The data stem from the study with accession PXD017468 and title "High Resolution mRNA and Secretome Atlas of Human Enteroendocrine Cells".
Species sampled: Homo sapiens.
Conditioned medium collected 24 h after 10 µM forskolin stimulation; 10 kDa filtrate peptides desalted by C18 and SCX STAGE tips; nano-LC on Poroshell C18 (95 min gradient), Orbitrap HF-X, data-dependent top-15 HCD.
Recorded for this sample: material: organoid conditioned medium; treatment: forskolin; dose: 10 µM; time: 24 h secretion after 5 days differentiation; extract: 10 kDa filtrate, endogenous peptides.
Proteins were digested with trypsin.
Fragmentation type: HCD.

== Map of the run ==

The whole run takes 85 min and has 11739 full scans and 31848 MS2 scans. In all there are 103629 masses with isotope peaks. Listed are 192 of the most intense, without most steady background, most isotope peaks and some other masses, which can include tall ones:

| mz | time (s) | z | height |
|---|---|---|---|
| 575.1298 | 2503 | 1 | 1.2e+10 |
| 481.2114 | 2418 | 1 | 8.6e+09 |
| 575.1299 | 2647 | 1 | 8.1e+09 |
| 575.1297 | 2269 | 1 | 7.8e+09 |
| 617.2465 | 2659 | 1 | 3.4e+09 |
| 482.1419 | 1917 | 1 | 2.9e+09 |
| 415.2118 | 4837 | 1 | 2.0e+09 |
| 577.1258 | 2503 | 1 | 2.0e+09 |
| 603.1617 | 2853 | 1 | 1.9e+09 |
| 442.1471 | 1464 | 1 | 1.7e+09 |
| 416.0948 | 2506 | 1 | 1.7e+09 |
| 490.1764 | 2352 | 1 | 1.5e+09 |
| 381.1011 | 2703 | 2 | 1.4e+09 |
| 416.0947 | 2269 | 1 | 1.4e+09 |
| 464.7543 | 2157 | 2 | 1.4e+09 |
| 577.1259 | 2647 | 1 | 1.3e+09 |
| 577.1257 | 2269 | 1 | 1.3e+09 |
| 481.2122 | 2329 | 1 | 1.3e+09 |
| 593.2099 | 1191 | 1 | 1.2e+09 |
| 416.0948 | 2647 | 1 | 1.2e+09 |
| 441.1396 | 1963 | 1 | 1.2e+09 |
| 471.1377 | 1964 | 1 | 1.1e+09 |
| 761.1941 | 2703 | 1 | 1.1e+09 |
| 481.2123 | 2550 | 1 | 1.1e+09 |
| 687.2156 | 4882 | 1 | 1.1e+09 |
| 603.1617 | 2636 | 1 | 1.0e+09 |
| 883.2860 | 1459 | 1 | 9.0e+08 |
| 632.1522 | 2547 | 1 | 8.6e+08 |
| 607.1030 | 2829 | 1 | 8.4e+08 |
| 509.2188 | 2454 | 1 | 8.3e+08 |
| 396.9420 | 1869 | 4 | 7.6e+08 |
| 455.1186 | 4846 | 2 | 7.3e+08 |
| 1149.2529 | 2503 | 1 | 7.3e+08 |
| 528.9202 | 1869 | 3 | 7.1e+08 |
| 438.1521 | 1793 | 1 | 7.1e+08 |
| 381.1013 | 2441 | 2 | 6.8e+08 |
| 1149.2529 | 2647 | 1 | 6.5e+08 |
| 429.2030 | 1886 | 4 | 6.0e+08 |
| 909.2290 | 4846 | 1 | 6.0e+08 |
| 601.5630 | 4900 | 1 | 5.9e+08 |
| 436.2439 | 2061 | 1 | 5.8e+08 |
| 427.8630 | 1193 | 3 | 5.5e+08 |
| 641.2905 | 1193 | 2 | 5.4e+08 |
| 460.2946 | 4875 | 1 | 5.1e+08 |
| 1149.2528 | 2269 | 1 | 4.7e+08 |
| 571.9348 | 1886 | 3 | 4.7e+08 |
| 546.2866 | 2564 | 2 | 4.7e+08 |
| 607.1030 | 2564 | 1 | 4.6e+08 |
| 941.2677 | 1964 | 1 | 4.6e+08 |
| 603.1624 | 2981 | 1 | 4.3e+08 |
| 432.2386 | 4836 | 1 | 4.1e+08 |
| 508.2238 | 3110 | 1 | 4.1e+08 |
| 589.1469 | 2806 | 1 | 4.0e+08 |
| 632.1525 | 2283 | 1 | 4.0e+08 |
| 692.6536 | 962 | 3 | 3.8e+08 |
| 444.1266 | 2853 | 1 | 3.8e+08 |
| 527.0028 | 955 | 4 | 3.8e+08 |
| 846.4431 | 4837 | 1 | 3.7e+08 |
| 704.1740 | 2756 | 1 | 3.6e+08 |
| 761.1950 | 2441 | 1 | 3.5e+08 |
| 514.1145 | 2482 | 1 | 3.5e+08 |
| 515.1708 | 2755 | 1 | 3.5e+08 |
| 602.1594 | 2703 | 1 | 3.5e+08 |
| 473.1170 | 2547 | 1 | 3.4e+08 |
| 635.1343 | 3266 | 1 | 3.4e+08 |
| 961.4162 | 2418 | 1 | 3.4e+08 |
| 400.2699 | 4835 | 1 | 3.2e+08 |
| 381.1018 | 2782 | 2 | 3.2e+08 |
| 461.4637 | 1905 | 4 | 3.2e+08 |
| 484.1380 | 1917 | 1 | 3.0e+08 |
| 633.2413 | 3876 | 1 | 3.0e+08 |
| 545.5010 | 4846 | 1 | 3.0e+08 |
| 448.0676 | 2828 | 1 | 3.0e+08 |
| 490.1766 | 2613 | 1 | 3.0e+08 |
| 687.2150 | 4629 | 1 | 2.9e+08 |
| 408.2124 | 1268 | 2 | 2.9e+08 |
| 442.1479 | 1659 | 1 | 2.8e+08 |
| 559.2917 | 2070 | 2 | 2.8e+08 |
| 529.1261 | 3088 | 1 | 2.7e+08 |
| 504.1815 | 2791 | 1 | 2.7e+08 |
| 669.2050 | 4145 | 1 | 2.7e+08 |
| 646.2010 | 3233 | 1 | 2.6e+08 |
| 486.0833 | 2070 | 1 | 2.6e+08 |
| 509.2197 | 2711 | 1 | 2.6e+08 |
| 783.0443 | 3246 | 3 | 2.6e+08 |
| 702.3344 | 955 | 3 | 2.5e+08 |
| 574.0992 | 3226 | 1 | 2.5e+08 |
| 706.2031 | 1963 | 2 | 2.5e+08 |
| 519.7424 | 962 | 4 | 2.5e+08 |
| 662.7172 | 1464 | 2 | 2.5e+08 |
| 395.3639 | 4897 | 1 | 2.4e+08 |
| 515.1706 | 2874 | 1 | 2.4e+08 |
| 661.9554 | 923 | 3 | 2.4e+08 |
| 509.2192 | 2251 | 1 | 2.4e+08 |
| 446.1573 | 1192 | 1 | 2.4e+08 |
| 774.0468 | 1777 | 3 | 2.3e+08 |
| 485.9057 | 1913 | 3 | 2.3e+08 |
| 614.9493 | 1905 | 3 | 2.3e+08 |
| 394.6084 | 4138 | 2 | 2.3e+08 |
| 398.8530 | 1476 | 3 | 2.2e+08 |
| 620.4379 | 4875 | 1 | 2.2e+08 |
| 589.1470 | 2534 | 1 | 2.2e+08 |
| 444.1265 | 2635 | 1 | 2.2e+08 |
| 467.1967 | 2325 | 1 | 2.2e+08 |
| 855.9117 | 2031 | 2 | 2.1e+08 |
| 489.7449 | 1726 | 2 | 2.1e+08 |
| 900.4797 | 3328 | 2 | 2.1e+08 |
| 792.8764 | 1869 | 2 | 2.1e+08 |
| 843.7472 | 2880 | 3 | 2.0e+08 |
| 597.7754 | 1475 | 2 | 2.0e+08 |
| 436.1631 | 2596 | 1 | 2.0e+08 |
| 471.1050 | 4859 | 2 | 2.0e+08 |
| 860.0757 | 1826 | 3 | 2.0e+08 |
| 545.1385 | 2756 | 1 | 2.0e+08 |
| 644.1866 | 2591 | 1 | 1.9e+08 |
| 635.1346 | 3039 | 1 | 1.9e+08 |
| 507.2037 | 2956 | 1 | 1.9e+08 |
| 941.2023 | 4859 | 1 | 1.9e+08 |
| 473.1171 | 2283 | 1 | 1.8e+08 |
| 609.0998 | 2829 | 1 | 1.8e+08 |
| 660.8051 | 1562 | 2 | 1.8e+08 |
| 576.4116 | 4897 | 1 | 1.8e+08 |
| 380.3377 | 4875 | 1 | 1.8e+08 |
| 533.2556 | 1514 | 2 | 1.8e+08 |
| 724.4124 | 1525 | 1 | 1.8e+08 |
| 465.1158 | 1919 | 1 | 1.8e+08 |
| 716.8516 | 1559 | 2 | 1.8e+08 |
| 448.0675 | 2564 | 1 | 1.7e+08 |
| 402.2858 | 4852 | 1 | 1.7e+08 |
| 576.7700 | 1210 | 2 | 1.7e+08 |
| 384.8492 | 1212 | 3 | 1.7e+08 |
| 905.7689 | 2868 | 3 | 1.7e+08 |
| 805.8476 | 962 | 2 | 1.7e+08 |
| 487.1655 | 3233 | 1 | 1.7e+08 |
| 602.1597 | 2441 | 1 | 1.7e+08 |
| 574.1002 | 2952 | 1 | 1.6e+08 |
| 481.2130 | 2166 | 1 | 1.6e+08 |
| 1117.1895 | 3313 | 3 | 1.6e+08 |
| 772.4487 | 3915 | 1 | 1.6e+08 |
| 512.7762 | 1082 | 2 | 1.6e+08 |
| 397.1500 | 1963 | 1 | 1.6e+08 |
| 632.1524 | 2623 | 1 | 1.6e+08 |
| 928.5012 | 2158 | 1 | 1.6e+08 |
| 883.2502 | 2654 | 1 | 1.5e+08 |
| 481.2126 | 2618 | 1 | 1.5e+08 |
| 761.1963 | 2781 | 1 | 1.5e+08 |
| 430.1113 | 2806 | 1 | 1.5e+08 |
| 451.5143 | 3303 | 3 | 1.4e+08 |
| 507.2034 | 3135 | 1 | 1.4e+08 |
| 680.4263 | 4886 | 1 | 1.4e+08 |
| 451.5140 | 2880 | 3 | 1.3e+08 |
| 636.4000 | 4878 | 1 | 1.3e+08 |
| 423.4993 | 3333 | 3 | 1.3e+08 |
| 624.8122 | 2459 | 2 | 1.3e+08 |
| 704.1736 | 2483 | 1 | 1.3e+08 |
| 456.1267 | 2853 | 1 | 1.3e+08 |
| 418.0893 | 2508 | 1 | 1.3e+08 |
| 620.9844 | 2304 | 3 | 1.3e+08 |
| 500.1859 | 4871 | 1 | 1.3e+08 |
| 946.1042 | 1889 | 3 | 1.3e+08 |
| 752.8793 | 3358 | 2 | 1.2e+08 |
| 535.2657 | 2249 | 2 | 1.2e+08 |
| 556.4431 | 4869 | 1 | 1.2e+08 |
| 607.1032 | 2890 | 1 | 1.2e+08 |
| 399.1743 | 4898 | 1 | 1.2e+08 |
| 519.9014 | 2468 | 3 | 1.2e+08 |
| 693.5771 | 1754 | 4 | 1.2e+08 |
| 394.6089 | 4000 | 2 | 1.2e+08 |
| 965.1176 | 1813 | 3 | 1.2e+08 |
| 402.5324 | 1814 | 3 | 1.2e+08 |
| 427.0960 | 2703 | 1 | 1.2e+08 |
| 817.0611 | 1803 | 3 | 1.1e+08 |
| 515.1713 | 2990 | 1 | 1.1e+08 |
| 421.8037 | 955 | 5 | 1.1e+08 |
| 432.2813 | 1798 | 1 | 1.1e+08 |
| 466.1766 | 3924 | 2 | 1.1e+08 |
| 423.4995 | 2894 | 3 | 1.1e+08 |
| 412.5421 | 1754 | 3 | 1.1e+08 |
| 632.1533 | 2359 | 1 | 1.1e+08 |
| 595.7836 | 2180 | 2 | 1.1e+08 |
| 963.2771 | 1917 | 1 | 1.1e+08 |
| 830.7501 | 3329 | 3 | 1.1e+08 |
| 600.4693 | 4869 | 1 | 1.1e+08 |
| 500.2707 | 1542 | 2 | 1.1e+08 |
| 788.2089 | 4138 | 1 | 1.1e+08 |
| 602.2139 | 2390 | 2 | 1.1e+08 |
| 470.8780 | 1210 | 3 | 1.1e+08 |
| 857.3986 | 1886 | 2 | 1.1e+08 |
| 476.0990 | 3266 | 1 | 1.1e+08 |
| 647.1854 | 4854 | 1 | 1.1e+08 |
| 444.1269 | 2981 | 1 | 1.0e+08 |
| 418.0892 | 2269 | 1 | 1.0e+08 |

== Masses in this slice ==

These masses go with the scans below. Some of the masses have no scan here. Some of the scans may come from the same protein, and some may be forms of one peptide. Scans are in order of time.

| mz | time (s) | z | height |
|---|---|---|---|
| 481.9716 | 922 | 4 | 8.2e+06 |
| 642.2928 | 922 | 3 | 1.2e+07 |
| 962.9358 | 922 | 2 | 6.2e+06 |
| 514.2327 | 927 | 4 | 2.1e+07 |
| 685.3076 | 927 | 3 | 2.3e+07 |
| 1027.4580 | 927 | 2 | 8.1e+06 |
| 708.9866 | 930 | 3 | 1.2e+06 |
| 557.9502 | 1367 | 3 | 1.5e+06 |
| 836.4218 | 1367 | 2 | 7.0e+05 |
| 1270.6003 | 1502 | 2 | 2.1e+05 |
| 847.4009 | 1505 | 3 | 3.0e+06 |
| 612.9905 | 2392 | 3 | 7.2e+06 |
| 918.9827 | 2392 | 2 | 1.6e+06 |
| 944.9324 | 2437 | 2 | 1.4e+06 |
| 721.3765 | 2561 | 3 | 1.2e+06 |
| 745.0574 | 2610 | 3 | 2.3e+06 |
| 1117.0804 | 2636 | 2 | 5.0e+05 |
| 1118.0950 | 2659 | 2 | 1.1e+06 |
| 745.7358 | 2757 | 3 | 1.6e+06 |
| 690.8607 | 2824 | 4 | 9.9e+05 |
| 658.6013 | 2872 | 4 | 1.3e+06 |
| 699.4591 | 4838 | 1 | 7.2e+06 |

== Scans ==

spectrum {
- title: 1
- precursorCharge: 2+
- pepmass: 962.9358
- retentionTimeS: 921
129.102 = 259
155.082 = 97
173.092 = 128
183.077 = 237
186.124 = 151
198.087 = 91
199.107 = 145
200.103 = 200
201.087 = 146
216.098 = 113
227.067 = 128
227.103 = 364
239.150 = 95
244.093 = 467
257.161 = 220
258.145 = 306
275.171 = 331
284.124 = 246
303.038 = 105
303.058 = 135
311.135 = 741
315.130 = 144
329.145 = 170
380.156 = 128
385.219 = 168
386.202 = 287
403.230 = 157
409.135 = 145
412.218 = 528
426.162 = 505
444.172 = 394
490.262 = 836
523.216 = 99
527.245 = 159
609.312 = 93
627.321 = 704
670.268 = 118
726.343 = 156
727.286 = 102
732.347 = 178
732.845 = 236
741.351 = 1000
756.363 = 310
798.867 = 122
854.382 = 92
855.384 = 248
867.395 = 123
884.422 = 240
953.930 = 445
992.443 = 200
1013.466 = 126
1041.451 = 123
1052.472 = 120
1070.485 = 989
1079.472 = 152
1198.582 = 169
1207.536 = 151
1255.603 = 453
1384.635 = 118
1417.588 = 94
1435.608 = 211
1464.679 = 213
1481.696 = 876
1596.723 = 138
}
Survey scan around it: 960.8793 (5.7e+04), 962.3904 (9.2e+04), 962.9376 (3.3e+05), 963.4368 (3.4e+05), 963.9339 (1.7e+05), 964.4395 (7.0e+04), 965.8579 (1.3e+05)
Proposed sequence: EAQDPEGKGEQEHSQQK
ID confidence: 0.99
From: Chromogranin-A (CHGA, P10645)
What each peak is: 129.102 [y1-H2O]; 173.092 [a2]; 183.077 [b2-H2O]; 186.124 [int. GK]; 198.087 [int. SQ-H2O]; 199.107 [int. PE-CO]; 200.103 [int. AQ]; 201.087 [b2]; 216.098 [int. SQ]; 227.103 [int. PE]; 244.093 [int. QD]; 257.161 [y2-H2O]; 258.145 [y2-NH3]; 275.171 [y2]; 284.124 [int. PEG]; 311.135 [b3-H2O]; 315.130 [int. AQD]; 329.145 [b3]; 385.219 [y3-H2O]; 386.202 [y3-NH3]; 403.230 [y3]; 412.218 [int. PEGK]; 426.162 [b4-H2O]; 444.172 [b4]; 490.262 [y4]; 523.216 [b5-H2O]; 609.312 [y5-H2O]; 627.321 [y5]; 670.268 [b6]; 727.286 [b7]; 732.347 [y13-H2O 2+]; 732.845 [y13-NH3 2+]; 741.351 [y13 2+]; 756.363 [y6]; 798.867 [y14 2+]; 854.382 [y15-NH3 2+]; 855.384 [b8]; 867.395 [y7-NH3]; 884.422 [y7]; 953.930 [precursor-H2O 2+]; 1013.466 [y8]; 1041.451 [b10]; 1052.472 [y9-H2O]; 1070.485 [y9]; 1198.582 [y10]; 1255.603 [y11]; 1384.635 [y12]; 1417.588 [b13-H2O]; 1435.608 [b13]; 1464.679 [y13-NH3]; 1481.696 [y13]; 1596.723 [y14]

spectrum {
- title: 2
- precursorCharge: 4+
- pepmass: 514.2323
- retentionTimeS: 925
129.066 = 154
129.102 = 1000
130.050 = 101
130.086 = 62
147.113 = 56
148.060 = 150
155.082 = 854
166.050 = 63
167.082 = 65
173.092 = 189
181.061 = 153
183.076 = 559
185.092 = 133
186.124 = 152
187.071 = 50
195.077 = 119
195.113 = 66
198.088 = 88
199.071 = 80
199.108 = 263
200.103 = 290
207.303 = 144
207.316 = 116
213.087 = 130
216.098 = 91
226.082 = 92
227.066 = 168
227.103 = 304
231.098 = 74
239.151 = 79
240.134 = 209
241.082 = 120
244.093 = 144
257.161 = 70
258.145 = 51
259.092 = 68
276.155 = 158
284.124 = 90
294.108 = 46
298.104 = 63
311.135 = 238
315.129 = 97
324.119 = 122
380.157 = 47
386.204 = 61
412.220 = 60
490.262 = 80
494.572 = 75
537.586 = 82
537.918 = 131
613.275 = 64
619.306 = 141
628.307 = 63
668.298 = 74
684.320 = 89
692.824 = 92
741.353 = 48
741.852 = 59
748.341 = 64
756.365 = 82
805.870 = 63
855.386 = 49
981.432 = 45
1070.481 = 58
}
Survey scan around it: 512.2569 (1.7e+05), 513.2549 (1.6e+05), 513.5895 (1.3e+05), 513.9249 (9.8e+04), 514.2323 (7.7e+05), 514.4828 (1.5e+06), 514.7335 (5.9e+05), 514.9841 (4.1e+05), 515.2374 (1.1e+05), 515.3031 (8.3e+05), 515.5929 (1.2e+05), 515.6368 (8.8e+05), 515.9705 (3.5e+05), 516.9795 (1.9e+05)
Against scan 1, this peptide measures about 129.04 Da heavier. Recurring here: that scan's y4, y6, y9 and y13 2+.
Proposed sequence: EEAQDPEGKGEQEHSQQK
ID confidence: 0.90
From: Chromogranin-A (CHGA, P10645)
What each peak is: 129.102 [y1-H2O]; 130.086 [y1-NH3]; 147.113 [y1]; 231.098 [a2]; 241.082 [b2-H2O]; 257.161 [y2-H2O]; 258.145 [y2-NH3]; 259.092 [b2]; 386.204 [y3-NH3]; 490.262 [y4]; 494.572 [y13 3+]; 619.306 [y11-H2O 2+]; 628.307 [y11 2+]; 684.320 [y12-NH3 2+]; 692.824 [y12 2+]; 741.353 [y13 2+]; 741.852 [y13 2+ 13C]; 756.365 [y6]; 1070.481 [y9]

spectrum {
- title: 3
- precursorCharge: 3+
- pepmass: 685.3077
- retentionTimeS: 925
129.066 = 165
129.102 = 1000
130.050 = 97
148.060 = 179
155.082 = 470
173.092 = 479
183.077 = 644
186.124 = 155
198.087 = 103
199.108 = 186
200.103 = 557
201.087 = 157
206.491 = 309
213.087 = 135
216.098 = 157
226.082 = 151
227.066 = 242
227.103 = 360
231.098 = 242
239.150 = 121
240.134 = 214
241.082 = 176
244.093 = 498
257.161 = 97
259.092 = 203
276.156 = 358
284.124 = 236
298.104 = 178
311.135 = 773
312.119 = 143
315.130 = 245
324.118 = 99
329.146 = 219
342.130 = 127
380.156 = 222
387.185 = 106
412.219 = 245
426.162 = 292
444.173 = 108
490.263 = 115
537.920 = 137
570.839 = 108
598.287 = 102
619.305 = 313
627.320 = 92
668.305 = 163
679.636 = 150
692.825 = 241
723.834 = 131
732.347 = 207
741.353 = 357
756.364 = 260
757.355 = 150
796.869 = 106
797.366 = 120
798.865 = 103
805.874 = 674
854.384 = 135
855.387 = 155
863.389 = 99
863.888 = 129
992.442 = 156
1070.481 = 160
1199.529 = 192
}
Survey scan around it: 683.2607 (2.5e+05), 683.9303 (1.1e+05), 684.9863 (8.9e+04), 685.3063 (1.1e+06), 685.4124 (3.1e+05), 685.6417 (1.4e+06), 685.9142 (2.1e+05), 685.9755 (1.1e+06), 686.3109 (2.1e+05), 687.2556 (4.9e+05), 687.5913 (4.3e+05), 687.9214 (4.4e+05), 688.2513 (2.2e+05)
The same neutral mass as scan 2, in a different charge state and at about the same time. Shared peaks include scan 2's b2, y4, y6, y9, y12 2+ and y13 2+.
Proposed sequence: EEAQDPEGKGEQEHSQQK
ID confidence: 0.90
From: Chromogranin-A (CHGA, P10645)
What each peak is: 129.102 [y1-H2O]; 231.098 [a2]; 241.082 [b2-H2O]; 257.161 [y2-H2O]; 259.092 [b2]; 312.119 [b3-H2O]; 490.263 [y4]; 619.305 [y11-H2O 2+]; 627.320 [y5]; 679.636 [precursor-NH3 3+]; 692.825 [y12 2+]; 732.347 [y13-H2O 2+]; 741.353 [y13 2+]; 756.364 [y6]; 798.865 [y14 2+]; 854.384 [y15-NH3 2+]; 1070.481 [y9]

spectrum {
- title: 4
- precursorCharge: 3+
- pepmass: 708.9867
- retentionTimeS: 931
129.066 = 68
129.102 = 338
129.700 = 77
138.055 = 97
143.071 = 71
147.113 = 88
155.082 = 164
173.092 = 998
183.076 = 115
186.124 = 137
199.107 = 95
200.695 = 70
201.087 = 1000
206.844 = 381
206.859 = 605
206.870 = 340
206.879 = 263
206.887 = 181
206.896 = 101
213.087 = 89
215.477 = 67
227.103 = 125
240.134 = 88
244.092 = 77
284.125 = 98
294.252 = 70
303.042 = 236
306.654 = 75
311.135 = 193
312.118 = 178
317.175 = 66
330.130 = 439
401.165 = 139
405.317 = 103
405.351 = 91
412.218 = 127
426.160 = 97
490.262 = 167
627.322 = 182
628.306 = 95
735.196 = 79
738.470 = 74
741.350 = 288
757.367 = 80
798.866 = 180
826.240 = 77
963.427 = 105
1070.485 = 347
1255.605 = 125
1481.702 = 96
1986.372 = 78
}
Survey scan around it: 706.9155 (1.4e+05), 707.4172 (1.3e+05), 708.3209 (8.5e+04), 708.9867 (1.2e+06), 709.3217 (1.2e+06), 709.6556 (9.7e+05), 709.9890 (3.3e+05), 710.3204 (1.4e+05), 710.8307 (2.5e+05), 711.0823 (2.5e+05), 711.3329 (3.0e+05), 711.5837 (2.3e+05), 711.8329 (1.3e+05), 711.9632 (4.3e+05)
Relative to scan 3, the neutral mass is about 71.04 Da heavier. The peaks in common include scan 3's y4, y5, y9, y13 2+ and y14 2+. Moved by the same mass: scan 3's b2 to 330.130 (b3 here).
Proposed sequence: AEEAQDPEGKGEQEHSQQK
ID confidence: 0.99
From: Chromogranin-A (CHGA, P10645)
What each peak is: 129.102 [y1-H2O]; 147.113 [y1]; 173.092 [a2]; 183.076 [b2-H2O]; 186.124 [int. GK]; 199.107 [int. PE-CO]; 201.087 [b2]; 213.087 [int. DP]; 227.103 [int. PE]; 244.092 [int. QD]; 284.125 [int. PEG]; 312.118 [b3-H2O]; 330.130 [b3]; 401.165 [b4]; 412.218 [int. PEGK]; 490.262 [y4]; 627.322 [y5]; 628.306 [y11 2+]; 741.350 [y13 2+]; 798.866 [y14 2+]; 1070.485 [y9]; 1255.605 [y11]; 1481.702 [y13]

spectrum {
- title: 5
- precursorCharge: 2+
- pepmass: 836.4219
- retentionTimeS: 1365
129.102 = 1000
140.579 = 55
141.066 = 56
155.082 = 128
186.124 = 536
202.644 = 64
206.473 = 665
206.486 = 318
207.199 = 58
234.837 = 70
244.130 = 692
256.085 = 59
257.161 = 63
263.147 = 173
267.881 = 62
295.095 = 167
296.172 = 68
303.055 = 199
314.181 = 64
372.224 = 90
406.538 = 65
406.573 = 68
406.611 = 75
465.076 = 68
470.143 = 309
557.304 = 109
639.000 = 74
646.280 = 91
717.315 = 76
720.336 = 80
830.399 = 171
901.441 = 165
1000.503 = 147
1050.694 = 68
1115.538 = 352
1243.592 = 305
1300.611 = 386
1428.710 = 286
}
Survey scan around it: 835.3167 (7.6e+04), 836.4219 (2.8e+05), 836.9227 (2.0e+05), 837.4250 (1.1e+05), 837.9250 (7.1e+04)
Proposed sequence: GESRSEALAVDGAGKPGA
ID confidence: 0.99
From: Chromogranin-A (CHGA, P10645)
What each peak is: 244.130 [y3]; 257.161 [int. AGK]; 314.181 [int. GAGK]; 372.224 [y4]; 557.304 [y7]; 646.280 [b6]; 717.315 [b7]; 830.399 [b8]; 901.441 [b9]; 1000.503 [b10]; 1115.538 [b11]; 1243.592 [b13]; 1300.611 [b14]; 1428.710 [b15]

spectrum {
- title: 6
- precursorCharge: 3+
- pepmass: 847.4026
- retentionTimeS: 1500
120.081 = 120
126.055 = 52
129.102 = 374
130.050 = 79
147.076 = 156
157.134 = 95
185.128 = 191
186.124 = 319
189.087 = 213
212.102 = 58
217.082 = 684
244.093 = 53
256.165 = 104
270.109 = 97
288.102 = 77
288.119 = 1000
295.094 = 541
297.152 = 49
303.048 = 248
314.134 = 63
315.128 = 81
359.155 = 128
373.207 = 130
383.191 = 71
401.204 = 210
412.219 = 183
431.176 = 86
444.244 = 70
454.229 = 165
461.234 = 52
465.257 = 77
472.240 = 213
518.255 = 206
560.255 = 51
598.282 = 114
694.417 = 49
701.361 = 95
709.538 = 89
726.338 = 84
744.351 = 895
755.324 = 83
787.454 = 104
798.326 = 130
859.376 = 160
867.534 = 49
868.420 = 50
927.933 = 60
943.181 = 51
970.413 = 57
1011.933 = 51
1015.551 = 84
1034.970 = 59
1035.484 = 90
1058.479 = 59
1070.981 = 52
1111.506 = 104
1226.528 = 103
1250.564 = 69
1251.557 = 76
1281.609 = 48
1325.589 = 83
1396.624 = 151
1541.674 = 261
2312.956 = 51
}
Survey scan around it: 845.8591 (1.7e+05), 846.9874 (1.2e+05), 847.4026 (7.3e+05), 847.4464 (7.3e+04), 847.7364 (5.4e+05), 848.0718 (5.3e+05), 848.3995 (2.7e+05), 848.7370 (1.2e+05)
Proposed sequence: SEALAVDGAGKPGAEEAQDPEGKGEQ
ID confidence: 0.90
From: Chromogranin-A (CHGA, P10645)
What each peak is: 130.050 [y1-NH3]; 147.076 [y1]; 157.134 [int. AL-CO]; 185.128 [int. AL]; 186.124 [int. GK]; 189.087 [a2]; 217.082 [b2]; 244.093 [int. QD]; 256.165 [int. ALA]; 270.109 [b3-H2O]; 288.119 [b3]; 315.128 [y3-H2O]; 373.207 [a4]; 383.191 [b4-H2O]; 401.204 [b4]; 412.219 [int. PEGK]; 444.244 [a5]; 454.229 [b5-H2O]; 461.234 [y4]; 472.240 [b5]; 518.255 [y5]; 598.282 [int. PEGKGE]; 726.338 [y7-H2O]; 744.351 [y7]; 859.376 [y8]; 927.933 [y19 2+]; 970.413 [y9-NH3]; 1034.970 [y21 2+]; 1058.479 [y10]; 1541.674 [y15]

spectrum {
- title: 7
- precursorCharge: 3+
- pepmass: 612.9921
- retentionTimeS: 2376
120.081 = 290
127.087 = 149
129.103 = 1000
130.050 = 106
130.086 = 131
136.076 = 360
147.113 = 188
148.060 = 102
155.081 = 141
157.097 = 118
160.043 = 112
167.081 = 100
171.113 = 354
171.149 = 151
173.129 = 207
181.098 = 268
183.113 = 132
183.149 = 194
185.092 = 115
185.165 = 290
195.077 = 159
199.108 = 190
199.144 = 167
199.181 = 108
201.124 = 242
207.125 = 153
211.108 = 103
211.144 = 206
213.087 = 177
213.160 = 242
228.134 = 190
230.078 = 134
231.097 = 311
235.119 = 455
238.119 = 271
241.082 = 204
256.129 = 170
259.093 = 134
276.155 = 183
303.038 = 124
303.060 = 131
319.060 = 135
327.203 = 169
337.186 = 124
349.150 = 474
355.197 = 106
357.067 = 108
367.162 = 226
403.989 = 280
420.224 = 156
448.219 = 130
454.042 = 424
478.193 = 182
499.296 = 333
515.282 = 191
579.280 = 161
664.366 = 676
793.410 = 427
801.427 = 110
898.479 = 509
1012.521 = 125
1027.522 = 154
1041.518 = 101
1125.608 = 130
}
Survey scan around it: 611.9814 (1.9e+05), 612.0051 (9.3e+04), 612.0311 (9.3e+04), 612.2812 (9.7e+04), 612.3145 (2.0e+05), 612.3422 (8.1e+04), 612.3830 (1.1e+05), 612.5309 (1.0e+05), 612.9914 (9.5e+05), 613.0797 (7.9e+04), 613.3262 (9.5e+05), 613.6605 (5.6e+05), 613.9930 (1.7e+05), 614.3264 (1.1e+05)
Proposed sequence: EEGPTVVLNPHPSLGYK
ID confidence: 0.90
From: Chromogranin-A (CHGA, P10645)
What each peak is: 129.103 [y1-H2O]; 130.086 [y1-NH3]; 136.076 [imm. Y]; 147.113 [y1]; 231.097 [a2]; 238.119 [int. GPT-H2O]; 241.082 [b2-H2O]; 256.129 [int. GPT]; 259.093 [b2]; 327.203 [int. VLN]; 355.197 [int. GPTV]; 664.366 [y6]; 801.427 [y7]; 898.479 [y8]; 1012.521 [y9]; 1125.608 [y10]

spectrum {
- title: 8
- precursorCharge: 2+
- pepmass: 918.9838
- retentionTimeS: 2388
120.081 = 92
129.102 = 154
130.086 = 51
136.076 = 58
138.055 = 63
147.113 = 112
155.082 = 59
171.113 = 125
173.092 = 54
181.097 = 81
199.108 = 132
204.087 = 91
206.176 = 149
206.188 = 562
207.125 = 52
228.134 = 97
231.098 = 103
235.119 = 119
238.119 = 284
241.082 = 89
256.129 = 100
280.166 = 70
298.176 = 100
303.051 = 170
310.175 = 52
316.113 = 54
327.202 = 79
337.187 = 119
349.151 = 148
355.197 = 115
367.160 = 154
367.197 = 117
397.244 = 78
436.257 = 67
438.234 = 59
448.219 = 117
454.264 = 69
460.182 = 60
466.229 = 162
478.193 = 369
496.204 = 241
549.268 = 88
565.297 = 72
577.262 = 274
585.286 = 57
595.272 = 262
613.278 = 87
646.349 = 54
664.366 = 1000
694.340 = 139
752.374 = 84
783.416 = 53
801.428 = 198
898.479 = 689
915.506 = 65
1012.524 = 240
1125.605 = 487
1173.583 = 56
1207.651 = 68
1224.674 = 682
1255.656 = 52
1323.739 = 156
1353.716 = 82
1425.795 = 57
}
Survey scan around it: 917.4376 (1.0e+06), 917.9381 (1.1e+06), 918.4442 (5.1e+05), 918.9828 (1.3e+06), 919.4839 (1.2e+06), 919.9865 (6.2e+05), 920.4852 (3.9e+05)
The same neutral mass as scan 7, at another charge and at about the same time. The peaks in common include scan 7's y1, y6, y7, y8, y9 and y10.
Proposed sequence: EEGPTVVLNPHPSLGYK
ID confidence: 0.99
From: Chromogranin-A (CHGA, P10645)
What each peak is: 129.102 [y1-H2O]; 130.086 [y1-NH3]; 136.076 [imm. Y]; 147.113 [y1]; 155.082 [int. GP]; 171.113 [int. LG]; 181.097 [int. PT-H2O]; 199.108 [int. PT]; 207.125 [int. PH-CO]; 228.134 [int. LN]; 231.098 [a2]; 235.119 [int. PH]; 238.119 [int. GPT-H2O]; 241.082 [b2-H2O]; 256.129 [int. GPT]; 280.166 [int. PTV-H2O]; 298.176 [int. PTV]; 310.175 [y2]; 316.113 [b3]; 327.202 [int. VLN]; 355.197 [int. GPTV]; 367.197 [y3]; 397.244 [int. PTVV]; 496.204 [b5-H2O]; 585.286 [a6]; 595.272 [b6-H2O]; 613.278 [b6]; 646.349 [y6-H2O]; 664.366 [y6]; 694.340 [b7-H2O]; 783.416 [y7-H2O]; 801.428 [y7]; 898.479 [y8]; 1012.524 [y9]; 1125.605 [y10]; 1173.583 [b11]; 1207.651 [y11-NH3]; 1224.674 [y11]; 1323.739 [y12]

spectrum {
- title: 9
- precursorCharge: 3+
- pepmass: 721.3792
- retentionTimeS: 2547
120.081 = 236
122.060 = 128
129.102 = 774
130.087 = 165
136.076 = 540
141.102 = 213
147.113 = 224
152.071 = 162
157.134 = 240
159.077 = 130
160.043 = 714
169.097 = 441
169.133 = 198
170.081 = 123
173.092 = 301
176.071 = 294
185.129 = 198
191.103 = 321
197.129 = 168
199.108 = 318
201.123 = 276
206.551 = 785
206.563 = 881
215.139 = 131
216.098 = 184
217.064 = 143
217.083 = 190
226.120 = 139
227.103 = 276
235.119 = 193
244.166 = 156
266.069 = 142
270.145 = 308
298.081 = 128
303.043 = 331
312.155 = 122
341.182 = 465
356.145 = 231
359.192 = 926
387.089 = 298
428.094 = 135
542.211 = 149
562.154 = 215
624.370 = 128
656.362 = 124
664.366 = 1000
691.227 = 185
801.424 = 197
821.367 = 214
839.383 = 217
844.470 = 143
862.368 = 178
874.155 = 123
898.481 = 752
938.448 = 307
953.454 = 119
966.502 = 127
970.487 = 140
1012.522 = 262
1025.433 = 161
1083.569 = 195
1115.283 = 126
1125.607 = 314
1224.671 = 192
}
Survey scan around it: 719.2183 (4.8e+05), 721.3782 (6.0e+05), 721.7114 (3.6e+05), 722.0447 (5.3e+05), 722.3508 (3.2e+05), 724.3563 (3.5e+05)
Against scan 7, this peptide measures about 325.16 Da heavier. Shared peaks include scan 7's y1, y6, y7, y8, y9 and y10.
Proposed sequence: VPEEEGPTVVLNPHPSLGYK
ID confidence: 0.90
From: Chromogranin-A (CHGA, P10645)
What each peak is: 129.102 [y1-H2O]; 130.087 [y1-NH3]; 136.076 [imm. Y]; 147.113 [y1]; 169.133 [a2]; 197.129 [b2]; 356.145 [int. PEE]; 542.211 [int. PEEEG]; 624.370 [int. PTVVLN]; 664.366 [y6]; 801.424 [y7]; 821.367 [b8-H2O]; 839.383 [b8]; 898.481 [y8]; 938.448 [b9]; 1012.522 [y9]; 1125.607 [y10]; 1224.671 [y11]

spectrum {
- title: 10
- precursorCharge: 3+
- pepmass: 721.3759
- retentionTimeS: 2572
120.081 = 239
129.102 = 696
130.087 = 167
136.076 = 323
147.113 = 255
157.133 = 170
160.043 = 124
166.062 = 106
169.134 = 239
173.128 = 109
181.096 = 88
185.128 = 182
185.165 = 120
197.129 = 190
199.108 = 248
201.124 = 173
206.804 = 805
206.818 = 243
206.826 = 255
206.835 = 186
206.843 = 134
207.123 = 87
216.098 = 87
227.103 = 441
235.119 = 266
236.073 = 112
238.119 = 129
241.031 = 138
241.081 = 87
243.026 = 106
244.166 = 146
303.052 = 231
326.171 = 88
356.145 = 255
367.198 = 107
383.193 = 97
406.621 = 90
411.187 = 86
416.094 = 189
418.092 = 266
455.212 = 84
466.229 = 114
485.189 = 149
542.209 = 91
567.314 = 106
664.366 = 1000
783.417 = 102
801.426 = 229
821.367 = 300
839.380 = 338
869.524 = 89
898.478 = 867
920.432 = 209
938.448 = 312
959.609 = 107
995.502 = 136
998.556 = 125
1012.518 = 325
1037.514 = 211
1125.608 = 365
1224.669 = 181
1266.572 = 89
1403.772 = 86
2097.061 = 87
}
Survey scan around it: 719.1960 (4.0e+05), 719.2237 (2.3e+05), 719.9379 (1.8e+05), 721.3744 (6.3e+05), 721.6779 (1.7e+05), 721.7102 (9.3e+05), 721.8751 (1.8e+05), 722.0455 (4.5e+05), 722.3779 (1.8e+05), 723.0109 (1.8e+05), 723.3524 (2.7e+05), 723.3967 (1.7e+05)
Same precursor as scan 9 and at about the same time. The peaks in common include scan 9's b9, y1, y6, y7, y8, y9, y10 and y11.
Proposed sequence: VPEEEGPTVVLNPHPSLGYK
ID confidence: 0.98
From: Chromogranin-A (CHGA, P10645)
What each peak is: 129.102 [y1-H2O]; 130.087 [y1-NH3]; 136.076 [imm. Y]; 147.113 [y1]; 169.134 [a2]; 173.128 [int. TV-CO]; 181.096 [int. PT-H2O]; 197.129 [b2]; 199.108 [int. PT]; 201.124 [int. TV]; 207.123 [int. PH-CO]; 227.103 [int. PE]; 235.119 [int. PH]; 326.171 [b3]; 356.145 [int. PEE]; 367.198 [y3]; 455.212 [b4]; 485.189 [int. PEEE]; 542.209 [int. PEEEG]; 567.314 [y5]; 664.366 [y6]; 783.417 [y7-H2O]; 801.426 [y7]; 821.367 [b8-H2O]; 839.380 [b8]; 898.478 [y8]; 920.432 [b9-H2O]; 938.448 [b9]; 995.502 [y9-NH3]; 1012.518 [y9]; 1037.514 [b10]; 1125.608 [y10]; 1224.669 [y11]

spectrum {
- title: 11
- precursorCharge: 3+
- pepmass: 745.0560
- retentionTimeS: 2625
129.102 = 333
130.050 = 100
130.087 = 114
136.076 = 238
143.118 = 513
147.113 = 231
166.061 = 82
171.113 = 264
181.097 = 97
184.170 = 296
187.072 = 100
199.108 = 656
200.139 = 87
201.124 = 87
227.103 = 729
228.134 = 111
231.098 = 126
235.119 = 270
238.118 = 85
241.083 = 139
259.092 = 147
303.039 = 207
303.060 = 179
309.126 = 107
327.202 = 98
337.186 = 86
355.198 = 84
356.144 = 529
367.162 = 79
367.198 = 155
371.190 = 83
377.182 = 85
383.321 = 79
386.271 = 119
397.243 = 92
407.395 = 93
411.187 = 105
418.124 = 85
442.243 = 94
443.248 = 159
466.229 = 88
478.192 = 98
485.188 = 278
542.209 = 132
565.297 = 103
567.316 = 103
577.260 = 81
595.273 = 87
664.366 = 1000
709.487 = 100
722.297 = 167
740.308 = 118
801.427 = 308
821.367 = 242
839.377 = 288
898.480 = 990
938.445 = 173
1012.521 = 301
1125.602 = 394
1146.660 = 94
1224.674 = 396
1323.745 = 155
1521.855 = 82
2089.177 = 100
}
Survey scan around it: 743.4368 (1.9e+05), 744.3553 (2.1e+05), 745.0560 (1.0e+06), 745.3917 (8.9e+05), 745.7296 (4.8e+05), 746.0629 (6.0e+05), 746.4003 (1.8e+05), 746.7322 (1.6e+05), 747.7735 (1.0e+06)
Relative to scan 9, the neutral mass is about 71.03 Da heavier. Recurring here: that scan's y1, y6, y7, y8, y9, y10 and y11.
Proposed sequence: AVPEEEGPTVVLNPHPSLGYK
ID confidence: 0.99
From: Chromogranin-A (CHGA, P10645)
What each peak is: 129.102 [y1-H2O]; 130.087 [y1-NH3]; 136.076 [imm. Y]; 143.118 [a2]; 147.113 [y1]; 171.113 [b2]; 327.202 [int. VLN]; 355.198 [int. GPTV]; 356.144 [int. PEE]; 367.198 [y3]; 397.243 [int. PTVV]; 485.188 [int. PEEE]; 542.209 [int. PEEEG]; 567.316 [y5]; 664.366 [y6]; 801.427 [y7]; 898.480 [y8]; 1012.521 [y9]; 1125.602 [y10]; 1224.674 [y11]; 1323.745 [y12]; 1521.855 [y14]

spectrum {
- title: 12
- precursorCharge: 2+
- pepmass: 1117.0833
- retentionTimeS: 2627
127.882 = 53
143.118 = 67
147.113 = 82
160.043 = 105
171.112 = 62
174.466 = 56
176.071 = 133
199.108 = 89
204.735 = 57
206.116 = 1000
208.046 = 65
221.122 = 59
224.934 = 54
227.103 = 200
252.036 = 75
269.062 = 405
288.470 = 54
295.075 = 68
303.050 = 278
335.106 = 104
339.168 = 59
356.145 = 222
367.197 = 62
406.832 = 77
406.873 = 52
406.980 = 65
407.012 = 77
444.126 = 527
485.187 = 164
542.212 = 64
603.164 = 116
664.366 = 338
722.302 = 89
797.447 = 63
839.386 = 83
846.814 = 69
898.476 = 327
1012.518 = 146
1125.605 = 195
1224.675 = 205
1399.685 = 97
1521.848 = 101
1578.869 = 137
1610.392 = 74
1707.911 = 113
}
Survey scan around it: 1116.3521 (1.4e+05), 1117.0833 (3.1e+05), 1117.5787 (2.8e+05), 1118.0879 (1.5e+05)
The same neutral mass as scan 11, at another charge and at about the same time. The peaks in common include scan 11's y1, y3, y6, y8, y9, y10, y11 and y14.
Proposed sequence: AVPEEEGPTVVLNPHPSLGYK
ID confidence: 0.99
From: Chromogranin-A (CHGA, P10645)
What each peak is: 143.118 [a2]; 147.113 [y1]; 171.112 [b2]; 356.145 [int. PEE]; 367.197 [y3]; 485.187 [int. PEEE]; 542.212 [int. PEEEG]; 664.366 [y6]; 898.476 [y8]; 1012.518 [y9]; 1125.605 [y10]; 1224.675 [y11]; 1521.848 [y14]; 1578.869 [y15]; 1707.911 [y16]

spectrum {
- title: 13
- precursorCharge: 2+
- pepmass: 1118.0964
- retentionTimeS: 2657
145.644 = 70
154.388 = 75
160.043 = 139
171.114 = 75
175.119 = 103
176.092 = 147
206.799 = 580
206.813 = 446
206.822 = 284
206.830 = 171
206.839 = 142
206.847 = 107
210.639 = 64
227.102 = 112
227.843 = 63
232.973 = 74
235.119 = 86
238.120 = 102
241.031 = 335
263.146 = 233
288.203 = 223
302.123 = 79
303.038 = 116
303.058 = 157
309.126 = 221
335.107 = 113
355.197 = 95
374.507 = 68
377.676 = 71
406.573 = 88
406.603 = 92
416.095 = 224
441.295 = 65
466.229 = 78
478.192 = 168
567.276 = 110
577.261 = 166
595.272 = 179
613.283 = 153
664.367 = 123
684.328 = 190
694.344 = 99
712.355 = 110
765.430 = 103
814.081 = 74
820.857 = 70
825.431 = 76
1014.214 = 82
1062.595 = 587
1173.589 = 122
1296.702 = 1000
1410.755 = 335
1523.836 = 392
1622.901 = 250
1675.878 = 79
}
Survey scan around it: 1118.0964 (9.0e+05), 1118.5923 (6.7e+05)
Against scan 7, this peptide measures about 398.22 Da heavier. Moved by the same mass: that scan's y6 to 1062.595 (y9 here), y8 to 1296.702 (y11 here), y9 to 1410.755 (y12 here), y10 to 1523.836 (y13 here).
Proposed sequence: EEGPTVVLNPHPSLGYKEIR
ID confidence: 0.90
From: Chromogranin-A (CHGA, P10645)
What each peak is: 175.119 [y1]; 288.203 [y2]; 355.197 [int. GPTV]; 595.272 [b6-H2O]; 613.283 [b6]; 694.344 [b7-H2O]; 712.355 [b7]; 765.430 [y6]; 825.431 [b8]; 1062.595 [y9]; 1173.589 [b11]; 1296.702 [y11]; 1410.755 [y12]; 1523.836 [y13]; 1622.901 [y14]

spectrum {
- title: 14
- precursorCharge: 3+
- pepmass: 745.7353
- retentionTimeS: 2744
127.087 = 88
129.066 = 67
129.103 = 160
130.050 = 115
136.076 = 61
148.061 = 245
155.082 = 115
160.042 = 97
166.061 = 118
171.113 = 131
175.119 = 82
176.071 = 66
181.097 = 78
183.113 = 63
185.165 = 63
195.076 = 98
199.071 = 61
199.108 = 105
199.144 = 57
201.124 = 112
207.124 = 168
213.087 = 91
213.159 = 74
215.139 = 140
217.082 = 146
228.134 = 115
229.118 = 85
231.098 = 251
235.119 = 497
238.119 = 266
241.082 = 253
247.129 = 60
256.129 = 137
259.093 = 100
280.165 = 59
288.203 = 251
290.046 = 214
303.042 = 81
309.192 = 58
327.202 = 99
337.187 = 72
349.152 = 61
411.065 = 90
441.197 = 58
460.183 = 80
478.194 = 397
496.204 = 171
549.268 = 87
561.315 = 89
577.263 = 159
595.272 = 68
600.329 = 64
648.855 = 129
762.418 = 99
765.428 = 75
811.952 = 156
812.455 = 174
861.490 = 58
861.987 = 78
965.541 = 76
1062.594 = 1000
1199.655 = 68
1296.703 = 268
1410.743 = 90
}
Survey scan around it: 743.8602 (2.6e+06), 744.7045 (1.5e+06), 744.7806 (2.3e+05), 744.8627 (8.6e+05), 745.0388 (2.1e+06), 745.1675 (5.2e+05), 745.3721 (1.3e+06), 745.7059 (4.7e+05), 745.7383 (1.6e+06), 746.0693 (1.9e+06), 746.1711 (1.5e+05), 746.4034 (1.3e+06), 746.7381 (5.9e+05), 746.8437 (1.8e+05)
Same neutral mass as scan 13, at another charge. Recurring here: that scan's y1, y2, y6, y9, y11 and y12.
Proposed sequence: EEGPTVVLNPHPSLGYKEIR
ID confidence: 0.99
From: Chromogranin-A (CHGA, P10645)
What each peak is: 136.076 [imm. Y]; 175.119 [y1]; 231.098 [a2]; 238.119 [int. GPT-H2O]; 241.082 [b2-H2O]; 256.129 [int. GPT]; 259.093 [b2]; 288.203 [y2]; 327.202 [int. VLN]; 496.204 [b5-H2O]; 595.272 [b6-H2O]; 600.329 [y10 2+]; 648.855 [y11 2+]; 762.418 [y13 2+]; 765.428 [y6]; 811.952 [y14 2+]; 812.455 [y14 2+ 13C]; 861.490 [y15 2+]; 861.987 [y15 2+ 13C]; 965.541 [y8]; 1062.594 [y9]; 1199.655 [y10]; 1296.703 [y11]; 1410.743 [y12]

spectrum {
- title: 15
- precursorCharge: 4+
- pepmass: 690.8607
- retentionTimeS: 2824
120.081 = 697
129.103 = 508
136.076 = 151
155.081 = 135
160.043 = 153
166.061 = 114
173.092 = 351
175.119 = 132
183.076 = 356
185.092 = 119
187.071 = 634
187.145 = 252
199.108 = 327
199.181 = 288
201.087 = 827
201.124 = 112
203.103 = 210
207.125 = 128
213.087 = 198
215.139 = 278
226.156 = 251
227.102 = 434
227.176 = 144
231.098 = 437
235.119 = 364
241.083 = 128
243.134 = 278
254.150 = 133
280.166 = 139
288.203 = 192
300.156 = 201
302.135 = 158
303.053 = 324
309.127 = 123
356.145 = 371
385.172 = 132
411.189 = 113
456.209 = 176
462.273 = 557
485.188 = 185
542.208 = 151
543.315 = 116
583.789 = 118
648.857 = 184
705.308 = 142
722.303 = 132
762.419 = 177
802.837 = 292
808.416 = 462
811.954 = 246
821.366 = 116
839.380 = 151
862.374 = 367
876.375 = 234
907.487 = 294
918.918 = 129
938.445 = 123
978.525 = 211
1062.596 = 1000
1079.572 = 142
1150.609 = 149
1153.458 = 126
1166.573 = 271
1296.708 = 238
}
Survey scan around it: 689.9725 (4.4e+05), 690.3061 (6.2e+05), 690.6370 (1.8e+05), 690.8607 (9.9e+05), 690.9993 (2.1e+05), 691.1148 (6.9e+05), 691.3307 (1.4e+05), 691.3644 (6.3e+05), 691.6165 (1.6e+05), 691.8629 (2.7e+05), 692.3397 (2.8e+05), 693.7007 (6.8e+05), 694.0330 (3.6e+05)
Compared with scan 14, this peptide measures about 525.23 Da heavier. Shared peaks include that scan's y1, y2, y9, y11, y11 2+, y13 2+ and y14 2+.
Proposed sequence: EAVPEEEGPTVVLNPHPSLGYKEIR
ID confidence: 0.90
From: Chromogranin-A (CHGA, P10645)
What each peak is: 136.076 [imm. Y]; 173.092 [a2]; 175.119 [y1]; 183.076 [b2-H2O]; 201.087 [b2]; 288.203 [y2]; 300.156 [b3]; 356.145 [int. PEE]; 385.172 [int. EGPT]; 462.273 [int. LGYK]; 485.188 [int. PEEE]; 542.208 [int. PEEEG]; 648.857 [y11 2+]; 762.419 [y13 2+]; 811.954 [y14 2+]; 1062.596 [y9]; 1296.708 [y11]

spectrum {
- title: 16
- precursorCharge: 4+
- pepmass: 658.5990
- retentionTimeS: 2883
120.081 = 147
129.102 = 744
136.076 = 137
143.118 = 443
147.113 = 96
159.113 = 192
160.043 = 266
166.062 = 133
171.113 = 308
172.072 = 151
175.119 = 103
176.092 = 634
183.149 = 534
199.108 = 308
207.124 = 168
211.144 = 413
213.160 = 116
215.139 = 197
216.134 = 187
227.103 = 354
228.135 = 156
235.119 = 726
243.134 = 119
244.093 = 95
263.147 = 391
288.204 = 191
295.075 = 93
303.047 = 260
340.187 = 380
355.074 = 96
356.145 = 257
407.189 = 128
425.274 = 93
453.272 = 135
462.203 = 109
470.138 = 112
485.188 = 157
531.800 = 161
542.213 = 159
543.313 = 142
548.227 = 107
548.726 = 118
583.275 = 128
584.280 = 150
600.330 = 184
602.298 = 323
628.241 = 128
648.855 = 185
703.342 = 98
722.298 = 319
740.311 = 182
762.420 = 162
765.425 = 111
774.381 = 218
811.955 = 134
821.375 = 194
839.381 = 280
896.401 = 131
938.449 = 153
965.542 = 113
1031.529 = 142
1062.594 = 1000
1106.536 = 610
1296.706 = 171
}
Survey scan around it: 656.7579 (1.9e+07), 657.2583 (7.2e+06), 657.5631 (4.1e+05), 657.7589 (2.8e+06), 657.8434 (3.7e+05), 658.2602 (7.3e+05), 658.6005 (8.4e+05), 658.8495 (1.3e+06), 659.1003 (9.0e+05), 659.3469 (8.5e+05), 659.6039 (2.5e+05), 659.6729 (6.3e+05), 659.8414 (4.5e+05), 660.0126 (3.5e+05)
Compared with scan 15, the neutral mass is about 129.05 Da lighter. Recurring here: scan 15's y1, y2, y9, y11, y11 2+, y13 2+ and y14 2+. Shifted by that mass: that scan's b3 to 171.113 (b2 here).
Proposed sequence: AVPEEEGPTVVLNPHPSLGYKEIR
ID confidence: 0.90
From: Chromogranin-A (CHGA, P10645)
What each peak is: 136.076 [imm. Y]; 143.118 [a2]; 171.113 [b2]; 175.119 [y1]; 288.204 [y2]; 356.145 [int. PEE]; 485.188 [int. PEEE]; 531.800 [y9 2+]; 542.213 [int. PEEEG]; 600.330 [y10 2+]; 648.855 [y11 2+]; 762.420 [y13 2+]; 765.425 [y6]; 811.955 [y14 2+]; 965.542 [y8]; 1062.594 [y9]; 1296.706 [y11]

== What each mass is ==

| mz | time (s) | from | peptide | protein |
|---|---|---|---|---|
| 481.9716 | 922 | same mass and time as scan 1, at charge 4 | EAQDPEGKGEQEHSQQK | CHGA |
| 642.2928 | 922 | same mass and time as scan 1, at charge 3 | EAQDPEGKGEQEHSQQK | CHGA |
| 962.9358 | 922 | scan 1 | EAQDPEGKGEQEHSQQK | CHGA |
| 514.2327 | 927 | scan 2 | EEAQDPEGKGEQEHSQQK | CHGA |
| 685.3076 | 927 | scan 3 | EEAQDPEGKGEQEHSQQK | CHGA |
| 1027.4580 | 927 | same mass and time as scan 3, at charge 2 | EEAQDPEGKGEQEHSQQK | CHGA |
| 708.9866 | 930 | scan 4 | AEEAQDPEGKGEQEHSQQK | CHGA |
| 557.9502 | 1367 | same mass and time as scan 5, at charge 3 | GESRSEALAVDGAGKPGA | CHGA |
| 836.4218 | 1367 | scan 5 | GESRSEALAVDGAGKPGA | CHGA |
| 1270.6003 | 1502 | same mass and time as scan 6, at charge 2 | SEALAVDGAGKPGAEEAQDPEGKGEQ | CHGA |
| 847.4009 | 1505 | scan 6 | SEALAVDGAGKPGAEEAQDPEGKGEQ | CHGA |
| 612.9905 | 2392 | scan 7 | EEGPTVVLNPHPSLGYK | CHGA |
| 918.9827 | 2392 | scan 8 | EEGPTVVLNPHPSLGYK | CHGA |
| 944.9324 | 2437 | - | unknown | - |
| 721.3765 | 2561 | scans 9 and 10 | VPEEEGPTVVLNPHPSLGYK | CHGA |
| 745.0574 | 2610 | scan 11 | AVPEEEGPTVVLNPHPSLGYK | CHGA |
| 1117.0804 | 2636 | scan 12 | AVPEEEGPTVVLNPHPSLGYK | CHGA |
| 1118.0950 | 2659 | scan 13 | EEGPTVVLNPHPSLGYKEIR | CHGA |
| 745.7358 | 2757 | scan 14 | EEGPTVVLNPHPSLGYKEIR | CHGA |
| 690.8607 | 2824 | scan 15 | EAVPEEEGPTVVLNPHPSLGYKEIR | CHGA |
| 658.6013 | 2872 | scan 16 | AVPEEEGPTVVLNPHPSLGYKEIR | CHGA |
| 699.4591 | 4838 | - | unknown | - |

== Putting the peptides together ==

- Scans 1, 2, 3, 4, 5, 6, 7, 8, 9, 10, 11, 12, 13, 14, 15 and 16: 11 peptides of Chromogranin-A (CHGA, P10645). These scans cover residues 242-266 and 268-303 of its 457 residues.